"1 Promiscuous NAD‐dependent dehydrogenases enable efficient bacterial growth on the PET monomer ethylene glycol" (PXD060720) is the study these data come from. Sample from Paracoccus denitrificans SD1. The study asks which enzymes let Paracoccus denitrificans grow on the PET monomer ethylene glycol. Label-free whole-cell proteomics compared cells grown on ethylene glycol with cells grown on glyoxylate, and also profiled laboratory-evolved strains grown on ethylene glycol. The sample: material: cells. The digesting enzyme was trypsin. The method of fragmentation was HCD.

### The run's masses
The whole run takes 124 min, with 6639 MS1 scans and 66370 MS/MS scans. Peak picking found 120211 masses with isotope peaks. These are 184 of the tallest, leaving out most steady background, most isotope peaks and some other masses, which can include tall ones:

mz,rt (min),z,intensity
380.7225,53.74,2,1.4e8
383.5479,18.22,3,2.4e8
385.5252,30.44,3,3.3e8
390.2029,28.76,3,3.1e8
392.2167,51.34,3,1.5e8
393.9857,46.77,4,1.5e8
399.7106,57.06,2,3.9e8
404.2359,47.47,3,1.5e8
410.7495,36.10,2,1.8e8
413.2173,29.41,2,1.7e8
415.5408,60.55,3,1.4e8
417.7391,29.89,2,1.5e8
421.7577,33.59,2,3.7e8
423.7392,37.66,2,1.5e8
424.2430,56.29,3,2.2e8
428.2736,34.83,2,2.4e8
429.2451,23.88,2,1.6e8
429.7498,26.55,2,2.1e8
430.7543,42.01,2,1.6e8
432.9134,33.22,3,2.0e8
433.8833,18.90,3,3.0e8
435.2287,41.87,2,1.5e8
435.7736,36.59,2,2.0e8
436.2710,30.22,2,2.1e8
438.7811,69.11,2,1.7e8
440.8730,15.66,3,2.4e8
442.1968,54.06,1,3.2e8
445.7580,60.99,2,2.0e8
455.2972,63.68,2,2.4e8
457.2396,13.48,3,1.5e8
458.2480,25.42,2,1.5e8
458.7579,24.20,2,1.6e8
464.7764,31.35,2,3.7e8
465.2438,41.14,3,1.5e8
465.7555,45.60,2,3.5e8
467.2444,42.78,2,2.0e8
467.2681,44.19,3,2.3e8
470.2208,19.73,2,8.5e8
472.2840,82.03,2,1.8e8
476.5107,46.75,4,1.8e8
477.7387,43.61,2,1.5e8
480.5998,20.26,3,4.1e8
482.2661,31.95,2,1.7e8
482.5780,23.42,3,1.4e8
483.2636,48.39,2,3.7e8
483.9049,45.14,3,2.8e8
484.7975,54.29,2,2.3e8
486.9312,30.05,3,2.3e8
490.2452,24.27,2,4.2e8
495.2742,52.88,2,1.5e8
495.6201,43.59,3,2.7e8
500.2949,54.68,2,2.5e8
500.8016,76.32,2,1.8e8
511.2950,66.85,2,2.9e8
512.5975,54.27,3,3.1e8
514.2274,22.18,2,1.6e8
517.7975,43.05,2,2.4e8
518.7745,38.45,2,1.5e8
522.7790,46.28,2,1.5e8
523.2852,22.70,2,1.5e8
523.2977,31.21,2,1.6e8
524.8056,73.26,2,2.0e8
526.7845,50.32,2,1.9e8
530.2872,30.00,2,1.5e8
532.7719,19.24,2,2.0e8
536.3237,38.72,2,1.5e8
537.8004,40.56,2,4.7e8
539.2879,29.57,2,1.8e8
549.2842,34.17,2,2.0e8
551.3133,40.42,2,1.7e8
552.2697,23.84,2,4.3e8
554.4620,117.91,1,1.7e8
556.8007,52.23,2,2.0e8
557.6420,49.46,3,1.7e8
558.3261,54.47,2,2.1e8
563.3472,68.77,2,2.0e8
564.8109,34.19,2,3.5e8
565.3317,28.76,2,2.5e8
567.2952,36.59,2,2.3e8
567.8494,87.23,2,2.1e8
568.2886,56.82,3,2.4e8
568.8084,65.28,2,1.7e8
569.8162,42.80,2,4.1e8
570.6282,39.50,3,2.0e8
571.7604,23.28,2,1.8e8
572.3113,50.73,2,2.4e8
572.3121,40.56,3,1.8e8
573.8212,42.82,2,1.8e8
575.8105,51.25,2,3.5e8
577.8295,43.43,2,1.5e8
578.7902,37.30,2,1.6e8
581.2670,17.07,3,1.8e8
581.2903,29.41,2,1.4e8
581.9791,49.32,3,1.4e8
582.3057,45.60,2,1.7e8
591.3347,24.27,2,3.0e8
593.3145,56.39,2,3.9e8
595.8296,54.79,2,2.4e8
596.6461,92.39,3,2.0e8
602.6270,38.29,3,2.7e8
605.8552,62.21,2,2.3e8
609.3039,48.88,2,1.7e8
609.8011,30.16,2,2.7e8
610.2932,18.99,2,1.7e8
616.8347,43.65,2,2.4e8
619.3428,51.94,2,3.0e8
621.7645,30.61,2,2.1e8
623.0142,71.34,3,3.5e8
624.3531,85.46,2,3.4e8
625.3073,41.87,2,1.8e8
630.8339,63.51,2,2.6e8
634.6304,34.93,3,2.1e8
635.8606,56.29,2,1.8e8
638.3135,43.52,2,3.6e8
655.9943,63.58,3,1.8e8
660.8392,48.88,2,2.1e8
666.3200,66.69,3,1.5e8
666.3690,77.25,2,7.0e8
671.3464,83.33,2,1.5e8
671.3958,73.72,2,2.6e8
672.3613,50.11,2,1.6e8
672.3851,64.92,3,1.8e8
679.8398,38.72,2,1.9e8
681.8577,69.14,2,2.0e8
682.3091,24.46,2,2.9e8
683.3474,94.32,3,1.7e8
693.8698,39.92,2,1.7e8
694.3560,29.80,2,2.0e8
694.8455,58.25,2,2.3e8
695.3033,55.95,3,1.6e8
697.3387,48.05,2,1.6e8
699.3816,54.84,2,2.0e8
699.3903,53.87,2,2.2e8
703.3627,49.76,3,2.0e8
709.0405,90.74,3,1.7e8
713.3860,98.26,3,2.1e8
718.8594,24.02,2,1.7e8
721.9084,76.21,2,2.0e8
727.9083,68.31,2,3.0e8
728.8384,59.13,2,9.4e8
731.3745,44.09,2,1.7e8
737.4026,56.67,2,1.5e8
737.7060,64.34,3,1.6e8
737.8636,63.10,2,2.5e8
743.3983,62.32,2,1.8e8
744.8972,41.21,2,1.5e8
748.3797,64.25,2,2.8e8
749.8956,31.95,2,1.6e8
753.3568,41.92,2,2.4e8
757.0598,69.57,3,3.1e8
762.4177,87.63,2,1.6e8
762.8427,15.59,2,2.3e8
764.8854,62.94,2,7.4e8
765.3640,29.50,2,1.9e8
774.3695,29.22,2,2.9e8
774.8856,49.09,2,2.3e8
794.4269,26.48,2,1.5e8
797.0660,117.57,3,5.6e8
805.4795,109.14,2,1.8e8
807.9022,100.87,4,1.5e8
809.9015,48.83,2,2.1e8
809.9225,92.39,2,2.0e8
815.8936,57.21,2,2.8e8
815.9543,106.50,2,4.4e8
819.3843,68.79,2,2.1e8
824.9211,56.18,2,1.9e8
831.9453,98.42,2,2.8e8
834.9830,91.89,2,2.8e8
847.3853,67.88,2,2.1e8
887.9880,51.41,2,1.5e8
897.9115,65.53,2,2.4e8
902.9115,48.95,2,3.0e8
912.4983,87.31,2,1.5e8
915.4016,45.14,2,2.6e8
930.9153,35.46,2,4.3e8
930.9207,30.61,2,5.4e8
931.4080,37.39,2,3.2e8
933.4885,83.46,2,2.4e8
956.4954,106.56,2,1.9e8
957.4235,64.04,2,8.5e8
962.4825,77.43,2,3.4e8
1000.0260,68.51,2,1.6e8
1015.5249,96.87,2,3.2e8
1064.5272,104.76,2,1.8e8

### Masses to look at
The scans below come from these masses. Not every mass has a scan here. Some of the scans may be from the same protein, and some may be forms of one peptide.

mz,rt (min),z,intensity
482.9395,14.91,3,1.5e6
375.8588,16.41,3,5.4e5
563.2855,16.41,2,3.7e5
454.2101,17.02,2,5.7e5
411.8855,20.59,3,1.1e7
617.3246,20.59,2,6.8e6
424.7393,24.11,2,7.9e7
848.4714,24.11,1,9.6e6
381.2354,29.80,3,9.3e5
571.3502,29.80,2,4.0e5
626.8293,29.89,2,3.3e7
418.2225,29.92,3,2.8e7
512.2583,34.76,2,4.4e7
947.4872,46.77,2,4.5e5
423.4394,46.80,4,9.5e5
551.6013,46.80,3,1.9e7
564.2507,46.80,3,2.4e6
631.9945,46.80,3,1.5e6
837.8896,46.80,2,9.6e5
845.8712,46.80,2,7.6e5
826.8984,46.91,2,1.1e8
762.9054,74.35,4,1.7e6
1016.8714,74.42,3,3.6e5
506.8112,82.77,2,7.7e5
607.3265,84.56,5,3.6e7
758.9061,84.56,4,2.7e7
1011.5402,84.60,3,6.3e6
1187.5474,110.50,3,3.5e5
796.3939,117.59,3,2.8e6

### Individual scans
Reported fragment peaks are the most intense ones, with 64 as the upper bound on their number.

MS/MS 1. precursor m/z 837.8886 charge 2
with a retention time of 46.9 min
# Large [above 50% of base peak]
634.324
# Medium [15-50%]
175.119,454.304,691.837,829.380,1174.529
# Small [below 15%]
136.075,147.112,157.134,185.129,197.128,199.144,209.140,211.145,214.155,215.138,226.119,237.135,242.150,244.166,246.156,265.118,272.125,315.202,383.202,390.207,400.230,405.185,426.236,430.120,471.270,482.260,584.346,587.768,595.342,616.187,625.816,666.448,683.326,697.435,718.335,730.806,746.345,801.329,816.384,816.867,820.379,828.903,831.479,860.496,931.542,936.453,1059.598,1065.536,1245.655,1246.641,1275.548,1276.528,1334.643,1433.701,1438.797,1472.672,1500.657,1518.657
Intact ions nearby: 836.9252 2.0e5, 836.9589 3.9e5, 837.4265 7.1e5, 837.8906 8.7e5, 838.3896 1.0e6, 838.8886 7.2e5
Peaks accounted for: 175.119 = y1 +R, 400.230 = y3 +PQ, 471.270 = y4 +A, 584.346 = y5 +L, 697.435 = y6 +I, 860.496 = y7 +Y, 931.542 = y8 +A, 1059.598 = y9 +Q, 1245.655 = y11 +GE, 430.120 = b3 +YE[+21.9819]D, 616.187 = b5 +GE, 1275.548 = b11, 1500.657 = b13 +PQ, 383.202 = y3-NH3, 1472.672 = a13, 829.380 = p-NH3++, 136.075 = imm. Y
Possible peptides:
* YEDGEQAYILAPQR + a sodium ion in place of a proton (+21.982 Da) (site open) (90%)

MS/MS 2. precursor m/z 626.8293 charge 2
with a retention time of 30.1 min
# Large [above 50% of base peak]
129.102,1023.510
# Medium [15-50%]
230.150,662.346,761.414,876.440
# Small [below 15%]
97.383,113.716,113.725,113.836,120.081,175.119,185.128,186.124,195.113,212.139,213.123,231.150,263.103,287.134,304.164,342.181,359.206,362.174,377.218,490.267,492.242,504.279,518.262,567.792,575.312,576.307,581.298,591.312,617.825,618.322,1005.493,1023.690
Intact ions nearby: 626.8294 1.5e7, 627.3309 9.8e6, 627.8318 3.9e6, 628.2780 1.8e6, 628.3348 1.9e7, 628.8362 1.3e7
Peaks accounted for: 175.119 = y1 +R, 304.164 = y2 +E, 504.279 = y4 +TV, 575.312 = y5 +A, 662.346 = y6 +S, 761.414 = y7 +V, 876.440 = y8 +D, 1023.510 = y9 +F, 576.307 = y10++ +K, 230.150 = b2 +TK, 377.218 = b3 +F, 492.242 = b4 +D, 591.312 = b5 +V, 287.134 = y2-NH3, 1005.493 = y9-H2O, 567.792 = y10-NH3++, 212.139 = b2-H2O, 213.123 = b2-NH3, 359.206 = b3-H2O, 617.825 = p-H2O++, 618.322 = p-NH3++, 263.103 = FD internal, 490.267 = KFDV internal, 120.081 = imm. F, 231.150 = b2 isotope
Possible peptides:
* TKFDVSATVER (99%)

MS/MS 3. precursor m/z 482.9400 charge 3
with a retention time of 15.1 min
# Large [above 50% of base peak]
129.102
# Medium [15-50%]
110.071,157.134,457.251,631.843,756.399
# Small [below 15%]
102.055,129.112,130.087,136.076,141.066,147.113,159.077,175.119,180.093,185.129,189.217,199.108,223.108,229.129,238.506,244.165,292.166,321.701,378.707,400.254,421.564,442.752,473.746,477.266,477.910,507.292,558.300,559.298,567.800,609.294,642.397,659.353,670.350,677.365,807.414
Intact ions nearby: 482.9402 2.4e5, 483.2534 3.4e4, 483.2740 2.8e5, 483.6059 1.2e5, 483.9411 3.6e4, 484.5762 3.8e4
Peaks accounted for: 175.119 = y1 +R, 457.251 = y4 +PGQ, 229.129 = y4++, 558.300 = y5 +T, 659.353 = y6 +T, 756.399 = y7 +P, 378.707 = y7++, 442.752 = y8++ +K, 567.800 = y10++ +SY, 631.843 = y11++ +K, 421.564 = y11+++, 185.129 = b2 +AL, 400.254 = b4 +KS, 157.134 = a2, 477.266 = p-NH3+++, 199.108 = PT internal, 292.166 = YK internal, 507.292 = KSYK internal, 129.112 = imm. R, 136.076 = imm. Y
Possible peptides:
* ALKSYKPTTPGQR (99%)

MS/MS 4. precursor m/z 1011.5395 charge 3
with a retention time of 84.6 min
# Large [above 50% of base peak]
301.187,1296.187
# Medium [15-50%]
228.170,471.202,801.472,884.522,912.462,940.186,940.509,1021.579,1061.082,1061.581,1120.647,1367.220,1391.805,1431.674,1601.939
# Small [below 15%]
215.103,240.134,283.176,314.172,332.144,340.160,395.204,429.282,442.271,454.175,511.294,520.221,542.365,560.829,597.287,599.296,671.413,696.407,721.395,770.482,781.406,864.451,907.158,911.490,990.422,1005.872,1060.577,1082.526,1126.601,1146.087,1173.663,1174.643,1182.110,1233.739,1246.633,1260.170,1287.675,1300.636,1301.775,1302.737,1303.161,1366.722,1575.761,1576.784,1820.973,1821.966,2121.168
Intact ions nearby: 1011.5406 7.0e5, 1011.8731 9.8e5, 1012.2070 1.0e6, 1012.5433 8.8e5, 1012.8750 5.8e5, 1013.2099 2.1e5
Peaks accounted for: 301.187 = y3 +PGK, 429.282 = y4 +K, 542.365 = y5 +L, 671.413 = y6 +E, 770.482 = y7 +V, 884.522 = y8 +N, 1021.579 = y9 +H, 511.294 = y9++, 1120.647 = y10 +V, 560.829 = y10++, 1233.739 = y11 +I, 1391.805 = y13 +GT, 696.407 = y13++, 1601.939 = y15 +PI, 801.472 = y15++, 2121.168 = y20, 1061.082 = y20++, 1126.601 = y21++ +M, 1296.187 = y25++, 907.158 = y26+++ +K, 215.103 = b2 +VD, 314.172 = b3 +V, 442.271 = b4 +K, 912.462 = b9, 1300.636 = b13, 1431.674 = b14 +M, 1366.722 = b26++, 283.176 = y3-H2O, 1287.675 = y25-NH3++, 1005.872 = p-NH3+++, 228.170 = VK internal, 340.160 = PGNA internal, 471.202 = PGNAM internal, 520.221 = PFSGM internal, 1061.581 = y20++ isotope, 1367.220 = b26++ isotope
Possible peptides:
* VDVKPGNAMPFSGMPIGTIVHNVELKPGK (99%)

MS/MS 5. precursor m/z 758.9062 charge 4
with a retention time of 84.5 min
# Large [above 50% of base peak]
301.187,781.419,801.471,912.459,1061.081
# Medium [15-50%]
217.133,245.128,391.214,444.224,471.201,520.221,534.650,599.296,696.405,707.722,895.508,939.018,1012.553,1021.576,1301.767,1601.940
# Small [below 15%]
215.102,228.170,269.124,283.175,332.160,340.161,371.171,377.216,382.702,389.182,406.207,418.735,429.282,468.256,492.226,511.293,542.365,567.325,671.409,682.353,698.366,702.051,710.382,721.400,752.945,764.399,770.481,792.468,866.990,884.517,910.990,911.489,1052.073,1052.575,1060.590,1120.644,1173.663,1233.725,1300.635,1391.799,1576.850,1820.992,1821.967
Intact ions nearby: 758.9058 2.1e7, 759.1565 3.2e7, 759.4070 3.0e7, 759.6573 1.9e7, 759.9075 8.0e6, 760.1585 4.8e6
Same neutral mass as scan 4, at another charge and at about the same time. The peaks in common include scan 4's y9++, y10, y11, y13, y13++, y15, y15++ and y20++.
Peaks accounted for: 301.187 = y3 +PGK, 429.282 = y4 +K, 542.365 = y5 +L, 671.409 = y6 +E, 770.481 = y7 +V, 884.517 = y8 +N, 1021.576 = y9 +H, 511.293 = y9++, 1120.644 = y10 +V, 1233.725 = y11 +I, 1391.799 = y13 +GT, 696.405 = y13++, 752.945 = y14++ +I, 1601.940 = y15 +P, 801.471 = y15++, 534.650 = y15+++, 866.990 = y16++ +M, 895.508 = y17++ +G, 939.018 = y18++ +S, 1012.553 = y19++ +F, 1061.081 = y20++ +P, 707.722 = y20+++, 215.102 = b2 +VD, 710.382 = b7, 781.419 = b8 +A, 391.214 = b8++, 912.459 = b9 +M, 1300.635 = b13, 283.175 = y3-H2O, 792.468 = y15-H2O++, 1052.073 = y20-H2O++, 1052.575 = y20-NH3++, 764.399 = b8-NH3, 382.702 = b8-NH3++, 217.133 = PF-CO internal, 228.170 = VK internal, 245.128 = PF internal, 269.124 = PGN internal, 332.160 = PFS internal, 340.161 = PGNA internal, 389.182 = PFSG internal, 471.201 = PGNAM internal, 520.221 = PFSGM internal
Possible peptides:
* VDVKPGNAMPFSGMPIGTIVHNVELKPGK (99%)

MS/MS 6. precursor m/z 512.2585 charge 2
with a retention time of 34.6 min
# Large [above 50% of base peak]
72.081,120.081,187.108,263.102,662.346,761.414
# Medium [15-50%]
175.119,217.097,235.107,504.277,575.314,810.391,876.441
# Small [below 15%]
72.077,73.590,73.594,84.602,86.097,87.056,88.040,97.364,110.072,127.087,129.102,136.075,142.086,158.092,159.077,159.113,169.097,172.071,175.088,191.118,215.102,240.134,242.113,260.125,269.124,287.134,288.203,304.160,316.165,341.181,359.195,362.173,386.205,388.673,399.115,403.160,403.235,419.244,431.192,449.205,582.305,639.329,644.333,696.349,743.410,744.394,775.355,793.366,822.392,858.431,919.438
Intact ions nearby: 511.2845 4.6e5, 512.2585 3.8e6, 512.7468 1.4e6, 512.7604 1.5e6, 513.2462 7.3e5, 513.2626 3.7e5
Against scan 2, this peptide measures about 229.14 Da lighter. Shared peaks include that scan's y1, y2, y4, y5, y6, y7 and y8. Shifted by that mass: that scan's b4 to 263.102 (b2 here), b5 to 362.173 (b3 here).
Peaks accounted for: 175.119 = y1 +R, 304.160 = y2 +E, 504.277 = y4 +TV, 575.314 = y5 +A, 662.346 = y6 +S, 761.414 = y7 +V, 876.441 = y8 +D, 263.102 = b2 +FD, 362.173 = b3 +V, 449.205 = b4 +S, 158.092 = y1-NH3, 287.134 = y2-NH3, 386.205 = y3-NH3, 644.333 = y6-H2O, 743.410 = y7-H2O, 744.394 = y7-NH3, 858.431 = y8-H2O, 431.192 = b4-H2O, 235.107 = a2, 159.077 = SA internal, 159.113 = VS-CO internal, 169.097 = VS-H2O internal, 187.108 = VS internal, 242.113 = SAT-H2O internal, 260.125 = SAT internal, 72.081 = imm. V, 88.040 = imm. D, 120.081 = imm. F
Possible peptides:
* FDVSATVER (99%)
Probable co-eluting peptide: DVNGGYMLR, charge 2, m/z 512.75; its peaks: 215.102 = b2, 288.203 = y2, 419.244 = y3, 582.305 = y4, 639.329 = y5, 696.349 = y6, 810.391 = y7

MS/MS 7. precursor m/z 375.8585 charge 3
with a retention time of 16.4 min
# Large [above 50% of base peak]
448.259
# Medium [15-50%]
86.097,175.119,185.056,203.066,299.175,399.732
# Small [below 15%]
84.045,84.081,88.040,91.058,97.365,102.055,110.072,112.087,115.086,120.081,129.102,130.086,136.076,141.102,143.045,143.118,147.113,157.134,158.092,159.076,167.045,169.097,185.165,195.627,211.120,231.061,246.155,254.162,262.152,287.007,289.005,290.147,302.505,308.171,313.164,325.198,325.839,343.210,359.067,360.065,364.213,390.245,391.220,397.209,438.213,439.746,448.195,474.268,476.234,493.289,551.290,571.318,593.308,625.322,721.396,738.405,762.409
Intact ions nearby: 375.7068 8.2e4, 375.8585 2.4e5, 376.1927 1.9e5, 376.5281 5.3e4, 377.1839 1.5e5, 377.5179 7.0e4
Peaks accounted for: 175.119 = y1 +R, 290.147 = y2 +D, 474.268 = y4 +AL, 571.318 = y5 +P, 364.213 = y6++ +R, 399.732 = y7++ +A, 448.259 = y8++ +P, 299.175 = y8+++, 231.061 = b2 +DD, 476.234 = b9++, 158.092 = y1-NH3, 391.220 = y7-NH3++, 439.746 = y8-NH3++, 88.040 = a1, 203.066 = a2, 141.102 = PA-CO internal, 169.097 = PA internal, 254.162 = RP internal, 325.198 = PAR internal, 397.209 = PALD internal, 493.289 = PARPA internal, 86.097 = imm. L/I, 112.087 = imm. R-NH3
Possible peptides:
* DDPARPALDR (99%)

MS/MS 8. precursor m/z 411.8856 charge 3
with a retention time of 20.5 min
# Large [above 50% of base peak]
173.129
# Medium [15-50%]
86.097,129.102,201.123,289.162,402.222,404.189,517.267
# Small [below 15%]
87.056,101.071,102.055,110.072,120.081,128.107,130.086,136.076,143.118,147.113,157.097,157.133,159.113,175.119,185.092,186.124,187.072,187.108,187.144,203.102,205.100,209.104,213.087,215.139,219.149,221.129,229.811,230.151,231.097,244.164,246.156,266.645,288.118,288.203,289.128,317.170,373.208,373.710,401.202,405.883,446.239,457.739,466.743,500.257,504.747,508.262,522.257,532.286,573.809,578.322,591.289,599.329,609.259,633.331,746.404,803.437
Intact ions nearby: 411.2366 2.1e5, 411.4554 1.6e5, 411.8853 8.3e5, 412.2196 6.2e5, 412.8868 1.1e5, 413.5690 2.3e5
Peaks accounted for: 175.119 = y1 +R, 289.162 = y3 +GG, 404.189 = y4 +N[+0.9840], 532.286 = y5 +K, 266.645 = y5++, 633.331 = y6 +T, 317.170 = y6++, 373.710 = y7++ +L, 803.437 = y8 +G, 402.222 = y8++, 466.743 = y9++ +E, 517.267 = y10++ +T, 573.809 = y11++ +L, 201.123 = b2 +SL, 457.739 = y9-H2O++, 508.262 = y10-H2O++, 173.129 = a2, 405.883 = p-H2O+++, 187.072 = EG internal, 187.144 = LT-CO internal, 203.102 = TE-CO internal, 213.087 = TE-H2O internal, 215.139 = LT internal, 230.151 = TK internal, 231.097 = TE internal, 288.118 = TEG internal, 401.202 = LTEG internal, 86.097 = imm. L/I, 102.055 = imm. E
Possible peptides:
* SLTEGLTKN[+0.9840]GGR (99%)

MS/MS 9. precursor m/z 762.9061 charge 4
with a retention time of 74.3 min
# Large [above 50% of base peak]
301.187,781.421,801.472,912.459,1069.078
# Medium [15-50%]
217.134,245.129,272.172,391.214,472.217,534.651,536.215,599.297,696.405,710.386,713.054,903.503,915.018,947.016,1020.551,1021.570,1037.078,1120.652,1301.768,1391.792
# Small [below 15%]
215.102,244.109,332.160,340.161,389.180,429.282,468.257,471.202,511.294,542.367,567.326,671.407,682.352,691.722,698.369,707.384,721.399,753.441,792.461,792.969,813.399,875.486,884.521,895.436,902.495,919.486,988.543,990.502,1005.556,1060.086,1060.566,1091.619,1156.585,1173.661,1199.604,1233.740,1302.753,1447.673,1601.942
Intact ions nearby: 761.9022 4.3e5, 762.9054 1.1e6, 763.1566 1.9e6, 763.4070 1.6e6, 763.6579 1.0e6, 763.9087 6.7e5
Relative to scan 4, this peptide measures about 16.00 Da heavier. Shared peaks include that scan's y9, y9++, y10, y11, y13, y13++, y15 and y15++. Moved by the same mass, divided by the ion's charge: that scan's b14 to 1447.673, y20++ to 1069.078.
Peaks accounted for: 301.187 = y3 +PGK, 429.282 = y4 +K, 542.367 = y5 +L, 671.407 = y6 +E, 884.521 = y8 +NV, 1021.570 = y9 +H, 511.294 = y9++, 1120.652 = y10 +V, 1233.740 = y11 +I, 1391.792 = y13 +GT, 696.405 = y13++, 1601.942 = y15 +PI, 801.472 = y15++, 534.651 = y15+++, 903.503 = y17++ +GM[+15.9949], 947.016 = y18++ +S, 1020.551 = y19++ +F, 1069.078 = y20++ +P, 713.054 = y20+++, 215.102 = b2 +VD, 710.386 = b7, 781.421 = b8 +A, 391.214 = b8++, 912.459 = b9 +M, 1156.585 = b11 +PF, 1447.673 = b14 +SGM[+15.9949], 792.461 = y15-H2O++, 915.018 = y18-CH4SO++, 1037.078 = y20-CH4SO++, 1060.566 = y20-NH3++, 895.436 = b9-NH3, 217.134 = PF-CO internal, 245.129 = PF internal, 332.160 = PFS internal, 340.161 = PGNA internal, 389.180 = PFSG internal, 471.202 = PGNAM internal, 536.215 = PFSGM[+15.9949] internal
Possible peptides:
* VDVKPGNAMPFSGM[+15.9949]PIGTIVHNVELKPGK (99%)

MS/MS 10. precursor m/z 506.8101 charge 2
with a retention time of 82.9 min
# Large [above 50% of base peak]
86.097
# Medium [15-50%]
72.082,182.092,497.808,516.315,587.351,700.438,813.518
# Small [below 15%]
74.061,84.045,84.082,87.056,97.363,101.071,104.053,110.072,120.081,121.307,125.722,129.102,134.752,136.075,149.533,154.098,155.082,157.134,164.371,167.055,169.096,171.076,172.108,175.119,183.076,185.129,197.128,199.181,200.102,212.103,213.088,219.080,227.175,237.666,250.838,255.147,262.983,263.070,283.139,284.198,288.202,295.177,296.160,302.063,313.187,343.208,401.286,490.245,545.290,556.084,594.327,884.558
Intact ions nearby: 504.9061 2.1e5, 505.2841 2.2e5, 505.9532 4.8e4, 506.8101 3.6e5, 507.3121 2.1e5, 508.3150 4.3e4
Peaks accounted for: 175.119 = y1 +R, 288.202 = y2 +L, 401.286 = y3 +L, 516.315 = y4 +D, 587.351 = y5 +A, 700.438 = y6 +L, 813.518 = y7 +L, 884.558 = y8 +A, 200.102 = b2 +QA, 313.187 = b3 +L, 182.092 = b2-H2O, 183.076 = b2-NH3, 295.177 = b3-H2O, 296.160 = b3-NH3, 594.327 = b6-H2O, 101.071 = a1, 172.108 = a2, 497.808 = p-H2O++, 157.134 = AL-CO internal, 185.129 = AL internal, 199.181 = LL-CO internal, 227.175 = LL internal, 84.045 = imm. Q-NH3, 86.097 = imm. L/I
Possible peptides:
* QALLADLLR (99%)

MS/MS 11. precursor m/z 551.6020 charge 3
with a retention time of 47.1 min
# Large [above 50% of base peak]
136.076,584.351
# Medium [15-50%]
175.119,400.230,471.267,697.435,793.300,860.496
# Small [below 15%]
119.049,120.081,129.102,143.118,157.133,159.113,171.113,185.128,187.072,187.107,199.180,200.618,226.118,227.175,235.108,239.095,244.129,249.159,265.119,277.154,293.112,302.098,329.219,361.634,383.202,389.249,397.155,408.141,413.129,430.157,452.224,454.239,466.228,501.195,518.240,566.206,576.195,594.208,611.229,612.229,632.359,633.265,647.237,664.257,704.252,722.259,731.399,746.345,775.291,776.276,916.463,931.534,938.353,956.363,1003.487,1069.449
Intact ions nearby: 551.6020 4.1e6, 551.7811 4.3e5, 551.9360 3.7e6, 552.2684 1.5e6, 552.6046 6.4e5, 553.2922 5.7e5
Relative to scan 1, the neutral mass is about 21.98 Da lighter. Shared peaks include scan 1's y1, y3, y4, y5, y6, y7 and y8. Shifted by that mass: scan 1's b3 to 408.141, b5 to 594.208.
Peaks accounted for: 175.119 = y1 +R, 400.230 = y3 +PQ, 200.618 = y3++, 471.267 = y4 +A, 584.351 = y5 +L, 697.435 = y6 +I, 860.496 = y7 +Y, 931.534 = y8 +A, 293.112 = b2 +YE, 408.141 = b3 +D, 594.208 = b5 +GE, 722.259 = b6 +Q, 793.300 = b7 +A, 956.363 = b8 +Y, 1069.449 = b9 +I, 383.202 = y3-NH3, 454.239 = y4-NH3, 576.195 = b5-H2O, 704.252 = b6-H2O, 775.291 = b7-H2O, 776.276 = b7-NH3, 938.353 = b8-H2O, 265.119 = a2, 566.206 = a5, 157.133 = LA-CO internal, 185.128 = LA internal, 187.072 = GE internal, 199.180 = IL-CO internal, 226.118 = PQ internal, 227.175 = IL internal, 235.108 = AY internal, 249.159 = YI-CO internal, 277.154 = YI internal, 302.098 = EDG internal, 430.157 = DGEQ internal, 136.076 = imm. Y
Possible peptides:
* YEDGEQAYILAPQR (99%)

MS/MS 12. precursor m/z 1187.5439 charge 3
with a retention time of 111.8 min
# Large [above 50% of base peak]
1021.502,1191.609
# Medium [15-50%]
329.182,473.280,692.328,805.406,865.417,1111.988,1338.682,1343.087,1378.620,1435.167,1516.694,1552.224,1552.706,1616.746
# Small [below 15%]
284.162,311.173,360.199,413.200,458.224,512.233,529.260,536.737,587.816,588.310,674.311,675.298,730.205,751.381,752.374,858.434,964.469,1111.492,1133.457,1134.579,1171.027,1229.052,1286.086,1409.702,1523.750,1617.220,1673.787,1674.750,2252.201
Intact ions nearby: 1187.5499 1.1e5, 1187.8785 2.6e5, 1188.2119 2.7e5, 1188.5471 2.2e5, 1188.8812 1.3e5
Peaks accounted for: none made
Possible peptides: unassigned

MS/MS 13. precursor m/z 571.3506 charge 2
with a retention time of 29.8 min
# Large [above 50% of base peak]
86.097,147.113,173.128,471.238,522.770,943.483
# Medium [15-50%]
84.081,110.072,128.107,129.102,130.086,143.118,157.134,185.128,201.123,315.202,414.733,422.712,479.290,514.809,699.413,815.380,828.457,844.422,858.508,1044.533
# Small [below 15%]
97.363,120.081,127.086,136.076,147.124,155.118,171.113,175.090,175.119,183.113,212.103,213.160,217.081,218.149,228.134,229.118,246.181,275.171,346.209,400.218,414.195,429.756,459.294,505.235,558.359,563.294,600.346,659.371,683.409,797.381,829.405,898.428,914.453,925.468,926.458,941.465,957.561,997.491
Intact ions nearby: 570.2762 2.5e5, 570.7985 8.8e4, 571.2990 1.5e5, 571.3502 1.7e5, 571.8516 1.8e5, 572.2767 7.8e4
Peaks accounted for: 147.113 = y1 +K, 218.149 = y2 +A, 275.171 = y3 +G, 346.209 = y4 +A, 459.294 = y5 +I, 558.359 = y6 +V, 858.508 = y9 +GDK, 429.756 = y9++, 479.290 = y10++ +V, 514.809 = y11++ +A, 185.128 = b2 +LA, 683.409 = b7, 129.102 = y1-H2O, 130.086 = y1-NH3, 201.123 = y2-NH3, 157.134 = a2, 228.134 = AVG internal, 400.218 = VGDK internal, 84.081 = imm. K-NH3, 86.097 = imm. L/I
Possible peptides:
* LAVGDKVIAGAK (99%)

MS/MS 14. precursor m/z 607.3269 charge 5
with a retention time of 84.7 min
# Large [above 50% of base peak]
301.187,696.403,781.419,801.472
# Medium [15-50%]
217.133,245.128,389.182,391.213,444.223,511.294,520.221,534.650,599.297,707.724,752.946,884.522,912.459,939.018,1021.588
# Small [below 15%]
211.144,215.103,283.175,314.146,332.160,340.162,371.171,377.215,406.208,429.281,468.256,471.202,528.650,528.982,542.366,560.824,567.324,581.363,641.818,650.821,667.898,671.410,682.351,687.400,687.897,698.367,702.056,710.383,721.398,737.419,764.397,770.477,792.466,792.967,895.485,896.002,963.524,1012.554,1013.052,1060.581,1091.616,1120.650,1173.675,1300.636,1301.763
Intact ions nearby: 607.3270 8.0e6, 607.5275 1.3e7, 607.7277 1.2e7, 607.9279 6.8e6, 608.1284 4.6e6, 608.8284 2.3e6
The same neutral mass as scan 4, at another charge and at about the same time. The peaks in common include that scan's y7, y8, y9, y9++, y10, y10++, y13++ and y15++.
Peaks accounted for: 301.187 = y3 +PGK, 429.281 = y4 +K, 542.366 = y5 +L, 671.410 = y6 +E, 770.477 = y7 +V, 884.522 = y8 +N, 1021.588 = y9 +H, 511.294 = y9++, 1120.650 = y10 +V, 560.824 = y10++, 667.898 = y12++ +TI, 696.403 = y13++ +G, 752.946 = y14++ +I, 801.472 = y15++ +P, 534.650 = y15+++, 939.018 = y18++ +SGM, 1012.554 = y19++ +F, 707.724 = y20+++ +P, 215.103 = b2 +VD, 710.383 = b7, 781.419 = b8 +A, 391.213 = b8++, 912.459 = b9 +M, 1300.636 = b13, 650.821 = b13++, 283.175 = y3-H2O, 687.400 = y13-H2O++, 687.897 = y13-NH3++, 792.466 = y15-H2O++, 792.967 = y15-NH3++, 764.397 = b8-NH3, 641.818 = b13-H2O++, 211.144 = PI internal, 217.133 = PF-CO internal, 245.128 = PF internal, 332.160 = PFS internal, 340.162 = PGNA internal, 389.182 = PFSG internal, 471.202 = PGNAM internal, 520.221 = PFSGM internal, 581.363 = PIGTIV internal, 1013.052 = y19++ isotope
Possible peptides:
* VDVKPGNAMPFSGMPIGTIVHNVELKPGK (99%)

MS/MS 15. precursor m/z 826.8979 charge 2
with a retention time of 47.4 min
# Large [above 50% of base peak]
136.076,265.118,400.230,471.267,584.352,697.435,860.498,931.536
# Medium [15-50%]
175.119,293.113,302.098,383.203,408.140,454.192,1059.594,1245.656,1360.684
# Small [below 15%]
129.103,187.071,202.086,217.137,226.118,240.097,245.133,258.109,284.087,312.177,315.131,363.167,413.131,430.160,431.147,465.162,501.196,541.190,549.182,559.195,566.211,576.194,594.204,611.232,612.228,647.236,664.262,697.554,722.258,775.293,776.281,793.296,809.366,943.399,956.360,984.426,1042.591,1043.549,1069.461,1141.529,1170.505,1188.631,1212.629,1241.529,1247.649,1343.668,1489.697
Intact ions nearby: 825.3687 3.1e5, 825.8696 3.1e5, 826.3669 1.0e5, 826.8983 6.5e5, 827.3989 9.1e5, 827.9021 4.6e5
Same neutral mass as scan 11, at another charge and at about the same time. Recurring here: that scan's b8, y1, y3, y4, y5, y6, y7 and y8.
Peaks accounted for: 175.119 = y1 +R, 400.230 = y3 +PQ, 471.267 = y4 +A, 584.352 = y5 +L, 697.435 = y6 +I, 860.498 = y7 +Y, 931.536 = y8 +A, 1059.594 = y9 +Q, 1188.631 = y10 +E, 1245.656 = y11 +G, 1360.684 = y12 +D, 293.113 = b2 +YE, 408.140 = b3 +D, 465.162 = b4 +G, 594.204 = b5 +E, 722.258 = b6 +Q, 793.296 = b7 +A, 956.360 = b8 +Y, 383.203 = y3-NH3, 1343.668 = y12-NH3, 576.194 = b5-H2O, 775.293 = b7-H2O, 265.118 = a2, 566.211 = a5, 187.071 = GE internal, 226.118 = PQ internal, 240.097 = EQ-H2O internal, 258.109 = EQ internal, 284.087 = EDG-H2O internal, 302.098 = EDG internal, 315.131 = GEQ internal, 363.167 = QAY internal, 136.076 = imm. Y
Possible peptides:
* YEDGEQAYILAPQR (99%)

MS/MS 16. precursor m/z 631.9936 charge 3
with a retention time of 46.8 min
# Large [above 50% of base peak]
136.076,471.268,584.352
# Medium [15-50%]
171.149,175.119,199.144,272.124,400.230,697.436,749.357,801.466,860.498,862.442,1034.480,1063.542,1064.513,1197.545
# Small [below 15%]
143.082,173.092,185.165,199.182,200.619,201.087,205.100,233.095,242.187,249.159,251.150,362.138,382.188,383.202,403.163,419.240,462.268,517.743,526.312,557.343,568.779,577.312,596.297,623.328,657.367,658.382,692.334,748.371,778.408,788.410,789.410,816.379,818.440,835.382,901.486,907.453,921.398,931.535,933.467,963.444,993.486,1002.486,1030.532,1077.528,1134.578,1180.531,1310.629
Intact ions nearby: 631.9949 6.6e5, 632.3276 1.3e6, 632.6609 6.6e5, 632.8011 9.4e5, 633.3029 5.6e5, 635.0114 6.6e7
Against scan 11, this peptide measures about 241.17 Da heavier. Shared peaks include that scan's y1, y3, y3++, y4, y5, y6, y7 and y8. Moved by the same mass: that scan's b5 to 835.382 (b7 here), b6 to 963.444 (b8 here), b7 to 1034.480 (b9 here), b8 to 1197.545 (b10 here), b9 to 1310.629 (b11 here).
Peaks accounted for: 175.119 = y1 +R, 400.230 = y3 +PQ, 200.619 = y3++, 471.268 = y4 +A, 584.352 = y5 +L, 697.436 = y6 +I, 860.498 = y7 +Y, 931.535 = y8 +A, 623.328 = y11++ +GEQ, 242.187 = b2 +IK, 835.382 = b7, 963.444 = b8 +Q, 1034.480 = b9 +A, 517.743 = b9++, 1197.545 = b10 +Y, 1310.629 = b11 +I, 383.202 = y3-NH3, 136.076 = imm. Y
Possible peptides:
* IKYEDGEQAYILAPQR (99%)

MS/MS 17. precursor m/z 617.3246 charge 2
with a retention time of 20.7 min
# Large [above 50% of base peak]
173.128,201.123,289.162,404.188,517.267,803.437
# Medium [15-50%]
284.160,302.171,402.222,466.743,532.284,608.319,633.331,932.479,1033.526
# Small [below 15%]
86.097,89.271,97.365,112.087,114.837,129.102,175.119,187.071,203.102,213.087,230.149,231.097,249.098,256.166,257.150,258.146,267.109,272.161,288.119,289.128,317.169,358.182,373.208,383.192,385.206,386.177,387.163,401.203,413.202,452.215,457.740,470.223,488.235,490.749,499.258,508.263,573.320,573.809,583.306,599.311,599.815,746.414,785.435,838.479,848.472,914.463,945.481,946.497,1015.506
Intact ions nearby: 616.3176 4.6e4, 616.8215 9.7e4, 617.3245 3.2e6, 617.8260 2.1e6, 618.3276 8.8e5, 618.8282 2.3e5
The same neutral mass as scan 8, at another charge and at about the same time. The peaks in common include scan 8's y5, y6, y6++, y8, y8++, y9++, y10++ and y11++.
Peaks accounted for: 175.119 = y1 +R, 289.162 = y3 +GG, 404.188 = y4 +N[+0.9840], 532.284 = y5 +K, 633.331 = y6 +T, 317.169 = y6++, 746.414 = y7 +L, 803.437 = y8 +G, 402.222 = y8++, 932.479 = y9 +E, 466.743 = y9++, 1033.526 = y10 +T, 517.267 = y10++, 573.809 = y11++ +L, 201.123 = b2 +SL, 302.171 = b3 +T, 488.235 = b5 +EG, 945.481 = b9, 386.177 = y4-H2O, 387.163 = y4-NH3, 914.463 = y9-H2O, 457.740 = y9-H2O++, 508.263 = y10-H2O++, 284.160 = b3-H2O, 413.202 = b4-H2O, 470.223 = b5-H2O, 583.306 = b6-H2O, 173.128 = a2, 608.319 = p-H2O++, 187.071 = EG internal, 203.102 = TE-CO internal, 213.087 = TE-H2O internal, 230.149 = TK internal, 231.097 = TE internal, 272.161 = GLT internal, 288.119 = TEG internal, 401.203 = LTEG internal, 86.097 = imm. L/I, 112.087 = imm. R-NH3
Possible peptides:
* SLTEGLTKN[+0.9840]GGR (99%)

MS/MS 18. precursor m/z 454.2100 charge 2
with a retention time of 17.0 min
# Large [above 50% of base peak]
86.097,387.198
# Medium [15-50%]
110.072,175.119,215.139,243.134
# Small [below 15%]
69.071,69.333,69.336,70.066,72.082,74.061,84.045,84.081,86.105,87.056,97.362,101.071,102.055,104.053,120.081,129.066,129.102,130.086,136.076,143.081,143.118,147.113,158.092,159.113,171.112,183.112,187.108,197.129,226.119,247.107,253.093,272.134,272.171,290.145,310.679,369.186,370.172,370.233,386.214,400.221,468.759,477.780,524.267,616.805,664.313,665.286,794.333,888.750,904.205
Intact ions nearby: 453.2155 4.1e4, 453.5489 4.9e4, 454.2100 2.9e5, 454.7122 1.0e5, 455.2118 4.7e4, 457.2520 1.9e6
Peaks accounted for: 175.119 = y1 +R, 290.145 = y2 +N[+0.9840], 387.198 = y3 +P, 665.286 = y5 +YD, 794.333 = y6 +E, 243.134 = b2 +IE, 158.092 = y1-NH3, 272.134 = y2-H2O, 369.186 = y3-H2O, 370.172 = y3-NH3, 215.139 = a2, 70.066 = imm. P, 84.045 = imm. E-H2O, 86.097 = imm. L/I, 102.055 = imm. E, 136.076 = imm. Y
Possible peptides:
* IEYDPN[+0.9840]R (98%)

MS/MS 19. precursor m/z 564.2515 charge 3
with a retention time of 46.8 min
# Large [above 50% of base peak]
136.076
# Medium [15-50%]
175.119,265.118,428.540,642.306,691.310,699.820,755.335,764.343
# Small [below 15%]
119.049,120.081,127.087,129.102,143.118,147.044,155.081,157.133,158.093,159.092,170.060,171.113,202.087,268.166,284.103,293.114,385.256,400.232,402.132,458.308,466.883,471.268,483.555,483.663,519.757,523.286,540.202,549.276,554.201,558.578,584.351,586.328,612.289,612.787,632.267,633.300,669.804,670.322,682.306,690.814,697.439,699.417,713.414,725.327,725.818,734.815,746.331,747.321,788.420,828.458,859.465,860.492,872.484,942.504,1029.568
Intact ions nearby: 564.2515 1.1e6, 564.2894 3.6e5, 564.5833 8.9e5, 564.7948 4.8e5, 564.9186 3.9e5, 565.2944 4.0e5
Compared with scan 11, the neutral mass is about 37.95 Da heavier. The peaks in common include that scan's b2, y1, y3, y4, y5, y6 and y7.
Peaks accounted for: 175.119 = y1 +R, 400.232 = y3 +PQ, 471.268 = y4 +A, 584.351 = y5 +L, 697.439 = y6 +I, 860.492 = y7 +Y, 642.306 = y11++, 428.540 = y11+++, 699.820 = y12++ +D, 466.883 = y12+++, 764.343 = y13++ +E, 293.114 = b2 +YE, 158.093 = y1-NH3, 633.300 = y11-H2O++, 690.814 = y12-H2O++, 691.310 = y12-NH3++, 755.335 = y13-H2O++, 265.118 = a2, 558.578 = p-NH3+++, 136.076 = imm. Y
Possible peptides:
* YEDGEQAYILAPQR + a calcium ion in place of two protons (+37.947 Da) (site open) (90%)

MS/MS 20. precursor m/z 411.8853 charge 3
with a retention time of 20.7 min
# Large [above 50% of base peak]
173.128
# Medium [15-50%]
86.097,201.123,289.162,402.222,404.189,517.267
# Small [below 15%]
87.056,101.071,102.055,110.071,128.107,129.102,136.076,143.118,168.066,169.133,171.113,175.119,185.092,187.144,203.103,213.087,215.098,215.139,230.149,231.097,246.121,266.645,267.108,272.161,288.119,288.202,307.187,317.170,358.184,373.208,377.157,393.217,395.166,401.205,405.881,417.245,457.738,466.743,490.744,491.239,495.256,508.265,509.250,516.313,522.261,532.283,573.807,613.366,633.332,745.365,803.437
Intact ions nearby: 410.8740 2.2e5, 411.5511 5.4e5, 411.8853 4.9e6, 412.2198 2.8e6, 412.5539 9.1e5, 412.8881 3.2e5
Same neutral mass as scan 17, in a different charge state and at about the same time. The peaks in common include scan 17's y5, y6, y6++, y8, y8++, y9++, y10++ and y11++.
Peaks accounted for: 175.119 = y1 +R, 289.162 = y3 +GG, 404.189 = y4 +N[+0.9840], 532.283 = y5 +K, 266.645 = y5++, 633.332 = y6 +T, 317.170 = y6++, 803.437 = y8 +GL, 402.222 = y8++, 466.743 = y9++ +E, 517.267 = y10++ +T, 573.807 = y11++ +L, 201.123 = b2 +SL, 393.217 = y8-H2O++, 457.738 = y9-H2O++, 508.265 = y10-H2O++, 173.128 = a2, 405.881 = p-H2O+++, 143.118 = GL-CO internal, 171.113 = GL internal, 187.144 = LT-CO internal, 203.103 = TE-CO internal, 213.087 = TE-H2O internal, 215.139 = LT internal, 230.149 = TK internal, 231.097 = TE internal, 272.161 = GLT internal, 288.119 = TEG internal, 401.205 = LTEG internal, 86.097 = imm. L/I, 102.055 = imm. E
Possible peptides:
* SLTEGLTKN[+0.9840]GGR (99%)

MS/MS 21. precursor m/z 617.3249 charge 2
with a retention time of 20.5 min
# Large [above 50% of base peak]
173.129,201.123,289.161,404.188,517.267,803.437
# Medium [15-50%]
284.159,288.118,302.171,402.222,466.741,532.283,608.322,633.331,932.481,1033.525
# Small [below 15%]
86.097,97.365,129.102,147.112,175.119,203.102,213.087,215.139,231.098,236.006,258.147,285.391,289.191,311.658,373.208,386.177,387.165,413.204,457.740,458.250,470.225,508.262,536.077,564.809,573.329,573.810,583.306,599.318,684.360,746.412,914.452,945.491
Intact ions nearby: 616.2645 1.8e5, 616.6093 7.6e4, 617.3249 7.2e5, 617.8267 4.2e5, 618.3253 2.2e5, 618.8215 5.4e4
Same neutral mass as scan 8, in a different charge state and at about the same time. Shared peaks include that scan's y4, y5, y6, y8, y8++, y9++, y10++ and y11++.
Peaks accounted for: 175.119 = y1 +R, 289.161 = y3 +GG, 404.188 = y4 +N[+0.9840], 532.283 = y5 +K, 633.331 = y6 +T, 746.412 = y7 +L, 803.437 = y8 +G, 402.222 = y8++, 932.481 = y9 +E, 466.741 = y9++, 1033.525 = y10 +T, 517.267 = y10++, 573.810 = y11++ +L, 201.123 = b2 +SL, 302.171 = b3 +T, 945.491 = b9, 386.177 = y4-H2O, 387.165 = y4-NH3, 457.740 = y9-H2O++, 508.262 = y10-H2O++, 564.809 = y11-H2O++, 284.159 = b3-H2O, 413.204 = b4-H2O, 470.225 = b5-H2O, 583.306 = b6-H2O, 684.360 = b7-H2O, 173.129 = a2, 608.322 = p-H2O++, 203.102 = TE-CO internal, 213.087 = TE-H2O internal, 215.139 = LT internal, 231.098 = TE internal, 288.118 = TEG internal, 86.097 = imm. L/I
Possible peptides:
* SLTEGLTKN[+0.9840]GGR (99%)

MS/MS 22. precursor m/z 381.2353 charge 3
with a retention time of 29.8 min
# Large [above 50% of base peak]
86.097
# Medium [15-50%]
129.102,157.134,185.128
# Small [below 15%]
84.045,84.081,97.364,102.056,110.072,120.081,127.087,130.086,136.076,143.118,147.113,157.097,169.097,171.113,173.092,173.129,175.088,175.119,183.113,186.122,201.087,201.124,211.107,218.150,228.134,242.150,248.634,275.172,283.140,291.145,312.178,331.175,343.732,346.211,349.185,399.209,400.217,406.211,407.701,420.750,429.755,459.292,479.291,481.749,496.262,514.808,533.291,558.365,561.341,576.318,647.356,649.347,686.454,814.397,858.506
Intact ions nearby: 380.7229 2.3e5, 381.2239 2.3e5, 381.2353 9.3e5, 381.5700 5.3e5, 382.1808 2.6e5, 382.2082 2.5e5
The same neutral mass as scan 13, in a different charge state and at about the same time. Shared peaks include scan 13's y3, y4, y5, y6, y9, y9++, y10++ and y11++.
Peaks accounted for: 147.113 = y1 +K, 218.150 = y2 +A, 275.172 = y3 +G, 346.211 = y4 +A, 459.292 = y5 +I, 558.365 = y6 +V, 686.454 = y7 +K, 343.732 = y7++, 858.506 = y9 +GD, 429.755 = y9++, 479.291 = y10++ +V, 514.808 = y11++ +A, 185.128 = b2 +LA, 129.102 = y1-H2O, 130.086 = y1-NH3, 201.124 = y2-NH3, 420.750 = y9-H2O++, 157.134 = a2, 143.118 = AV-CO internal, 157.097 = VG internal, 171.113 = AV internal, 228.134 = AVG internal, 242.150 = IAG internal, 400.217 = VGDK internal, 84.081 = imm. K-NH3, 86.097 = imm. L/I
Possible peptides:
* LAVGDKVIAGAK (99%)

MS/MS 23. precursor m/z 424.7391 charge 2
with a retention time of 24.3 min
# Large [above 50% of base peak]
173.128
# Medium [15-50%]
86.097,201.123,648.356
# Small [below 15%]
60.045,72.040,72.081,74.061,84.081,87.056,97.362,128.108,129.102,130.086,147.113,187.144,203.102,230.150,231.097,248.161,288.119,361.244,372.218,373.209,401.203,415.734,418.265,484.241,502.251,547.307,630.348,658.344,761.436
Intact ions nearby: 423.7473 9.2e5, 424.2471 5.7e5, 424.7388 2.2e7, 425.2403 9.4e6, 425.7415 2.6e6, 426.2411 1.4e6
Against scan 20, the neutral mass is about 385.17 Da lighter. Shared peaks include that scan's b2. Shifted by that mass: that scan's y5 to 147.113 (y1 here), y6 to 248.161 (y2 here), y8 to 418.265 (y4 here).
Peaks accounted for: 147.113 = y1 +K, 248.161 = y2 +T, 361.244 = y3 +L, 418.265 = y4 +G, 547.307 = y5 +E, 648.356 = y6 +T, 761.436 = y7 +L, 201.123 = b2 +SL, 129.102 = y1-H2O, 130.086 = y1-NH3, 230.150 = y2-H2O, 630.348 = y6-H2O, 372.218 = y7-H2O++, 60.045 = a1, 173.128 = a2, 415.734 = p-H2O++, 203.102 = TE-CO internal, 231.097 = TE internal, 288.119 = TEG internal, 401.203 = LTEG internal, 74.061 = imm. T, 84.081 = imm. K-NH3, 86.097 = imm. L/I
Possible peptides:
* SLTEGLTK (99%)

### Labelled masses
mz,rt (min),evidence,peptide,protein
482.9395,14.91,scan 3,ALKSYKPTTPGQR,rplB
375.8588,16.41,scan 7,DDPARPALDR,"Transcriptional regulator, TetR family (A1B9E6)"
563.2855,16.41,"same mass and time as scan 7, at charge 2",DDPARPALDR,"Transcriptional regulator, TetR family (A1B9E6)"
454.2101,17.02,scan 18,IEYDPN[+0.9840]R,rplB
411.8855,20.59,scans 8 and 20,SLTEGLTKN[+0.9840]GGR,rplB
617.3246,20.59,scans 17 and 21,SLTEGLTKN[+0.9840]GGR,rplB
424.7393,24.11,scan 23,SLTEGLTK,rplB
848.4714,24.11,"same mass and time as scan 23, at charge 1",SLTEGLTK,rplB
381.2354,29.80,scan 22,LAVGDKVIAGAK,rplB
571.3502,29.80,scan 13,LAVGDKVIAGAK,rplB
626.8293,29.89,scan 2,TKFDVSATVER,rplB
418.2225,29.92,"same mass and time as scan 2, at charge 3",TKFDVSATVER,rplB
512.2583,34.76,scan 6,FDVSATVER,rplB
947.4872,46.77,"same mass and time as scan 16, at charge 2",IKYEDGEQAYILAPQR,rplB
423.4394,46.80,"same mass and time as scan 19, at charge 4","YEDGEQAYILAPQR, carrying a calcium ion in place of two protons (+37.947 Da) at an undetermined site",rplB
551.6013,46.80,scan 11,YEDGEQAYILAPQR,rplB
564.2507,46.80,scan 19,"YEDGEQAYILAPQR, carrying a calcium ion in place of two protons (+37.947 Da) at an undetermined site",rplB
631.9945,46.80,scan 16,IKYEDGEQAYILAPQR,rplB
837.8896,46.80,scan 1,"YEDGEQAYILAPQR and a sodium ion in place of a proton (+21.982 Da), position not fixed by the fragments",rplB
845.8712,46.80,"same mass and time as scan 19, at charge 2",YEDGEQAYILAPQR with a calcium ion in place of two protons (+37.947 Da) (unlocalised),rplB
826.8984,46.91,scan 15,YEDGEQAYILAPQR,rplB
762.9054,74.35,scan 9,VDVKPGNAMPFSGM[+15.9949]PIGTIVHNVELKPGK,rplB
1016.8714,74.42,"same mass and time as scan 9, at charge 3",VDVKPGNAMPFSGM[+15.9949]PIGTIVHNVELKPGK,rplB
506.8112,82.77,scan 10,QALLADLLR,"Transcriptional regulator, TetR family (A1B9E6)"
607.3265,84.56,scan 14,VDVKPGNAMPFSGMPIGTIVHNVELKPGK,rplB
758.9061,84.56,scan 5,VDVKPGNAMPFSGMPIGTIVHNVELKPGK,rplB
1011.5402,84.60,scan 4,VDVKPGNAMPFSGMPIGTIVHNVELKPGK,rplB
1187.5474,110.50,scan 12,not assigned,-
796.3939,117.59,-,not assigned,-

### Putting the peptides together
- Scans 1, 2, 3, 4, 5, 6, 8, 9, 11, 13, 14, 15, 16, 17, 18, 19, 20, 21, 22 and 23: 10 peptides of Large ribosomal subunit protein uL2 (rplB, A1B030). These scans cover residues 2-14, 32-43, 70-87 and 94-150 of its 279 residues.
- Scans 7 and 10: 2 peptides of Transcriptional regulator, TetR family (Pden_4074, A1B9E6). These scans cover residues 56-64 and 76-85 of its 194 residues.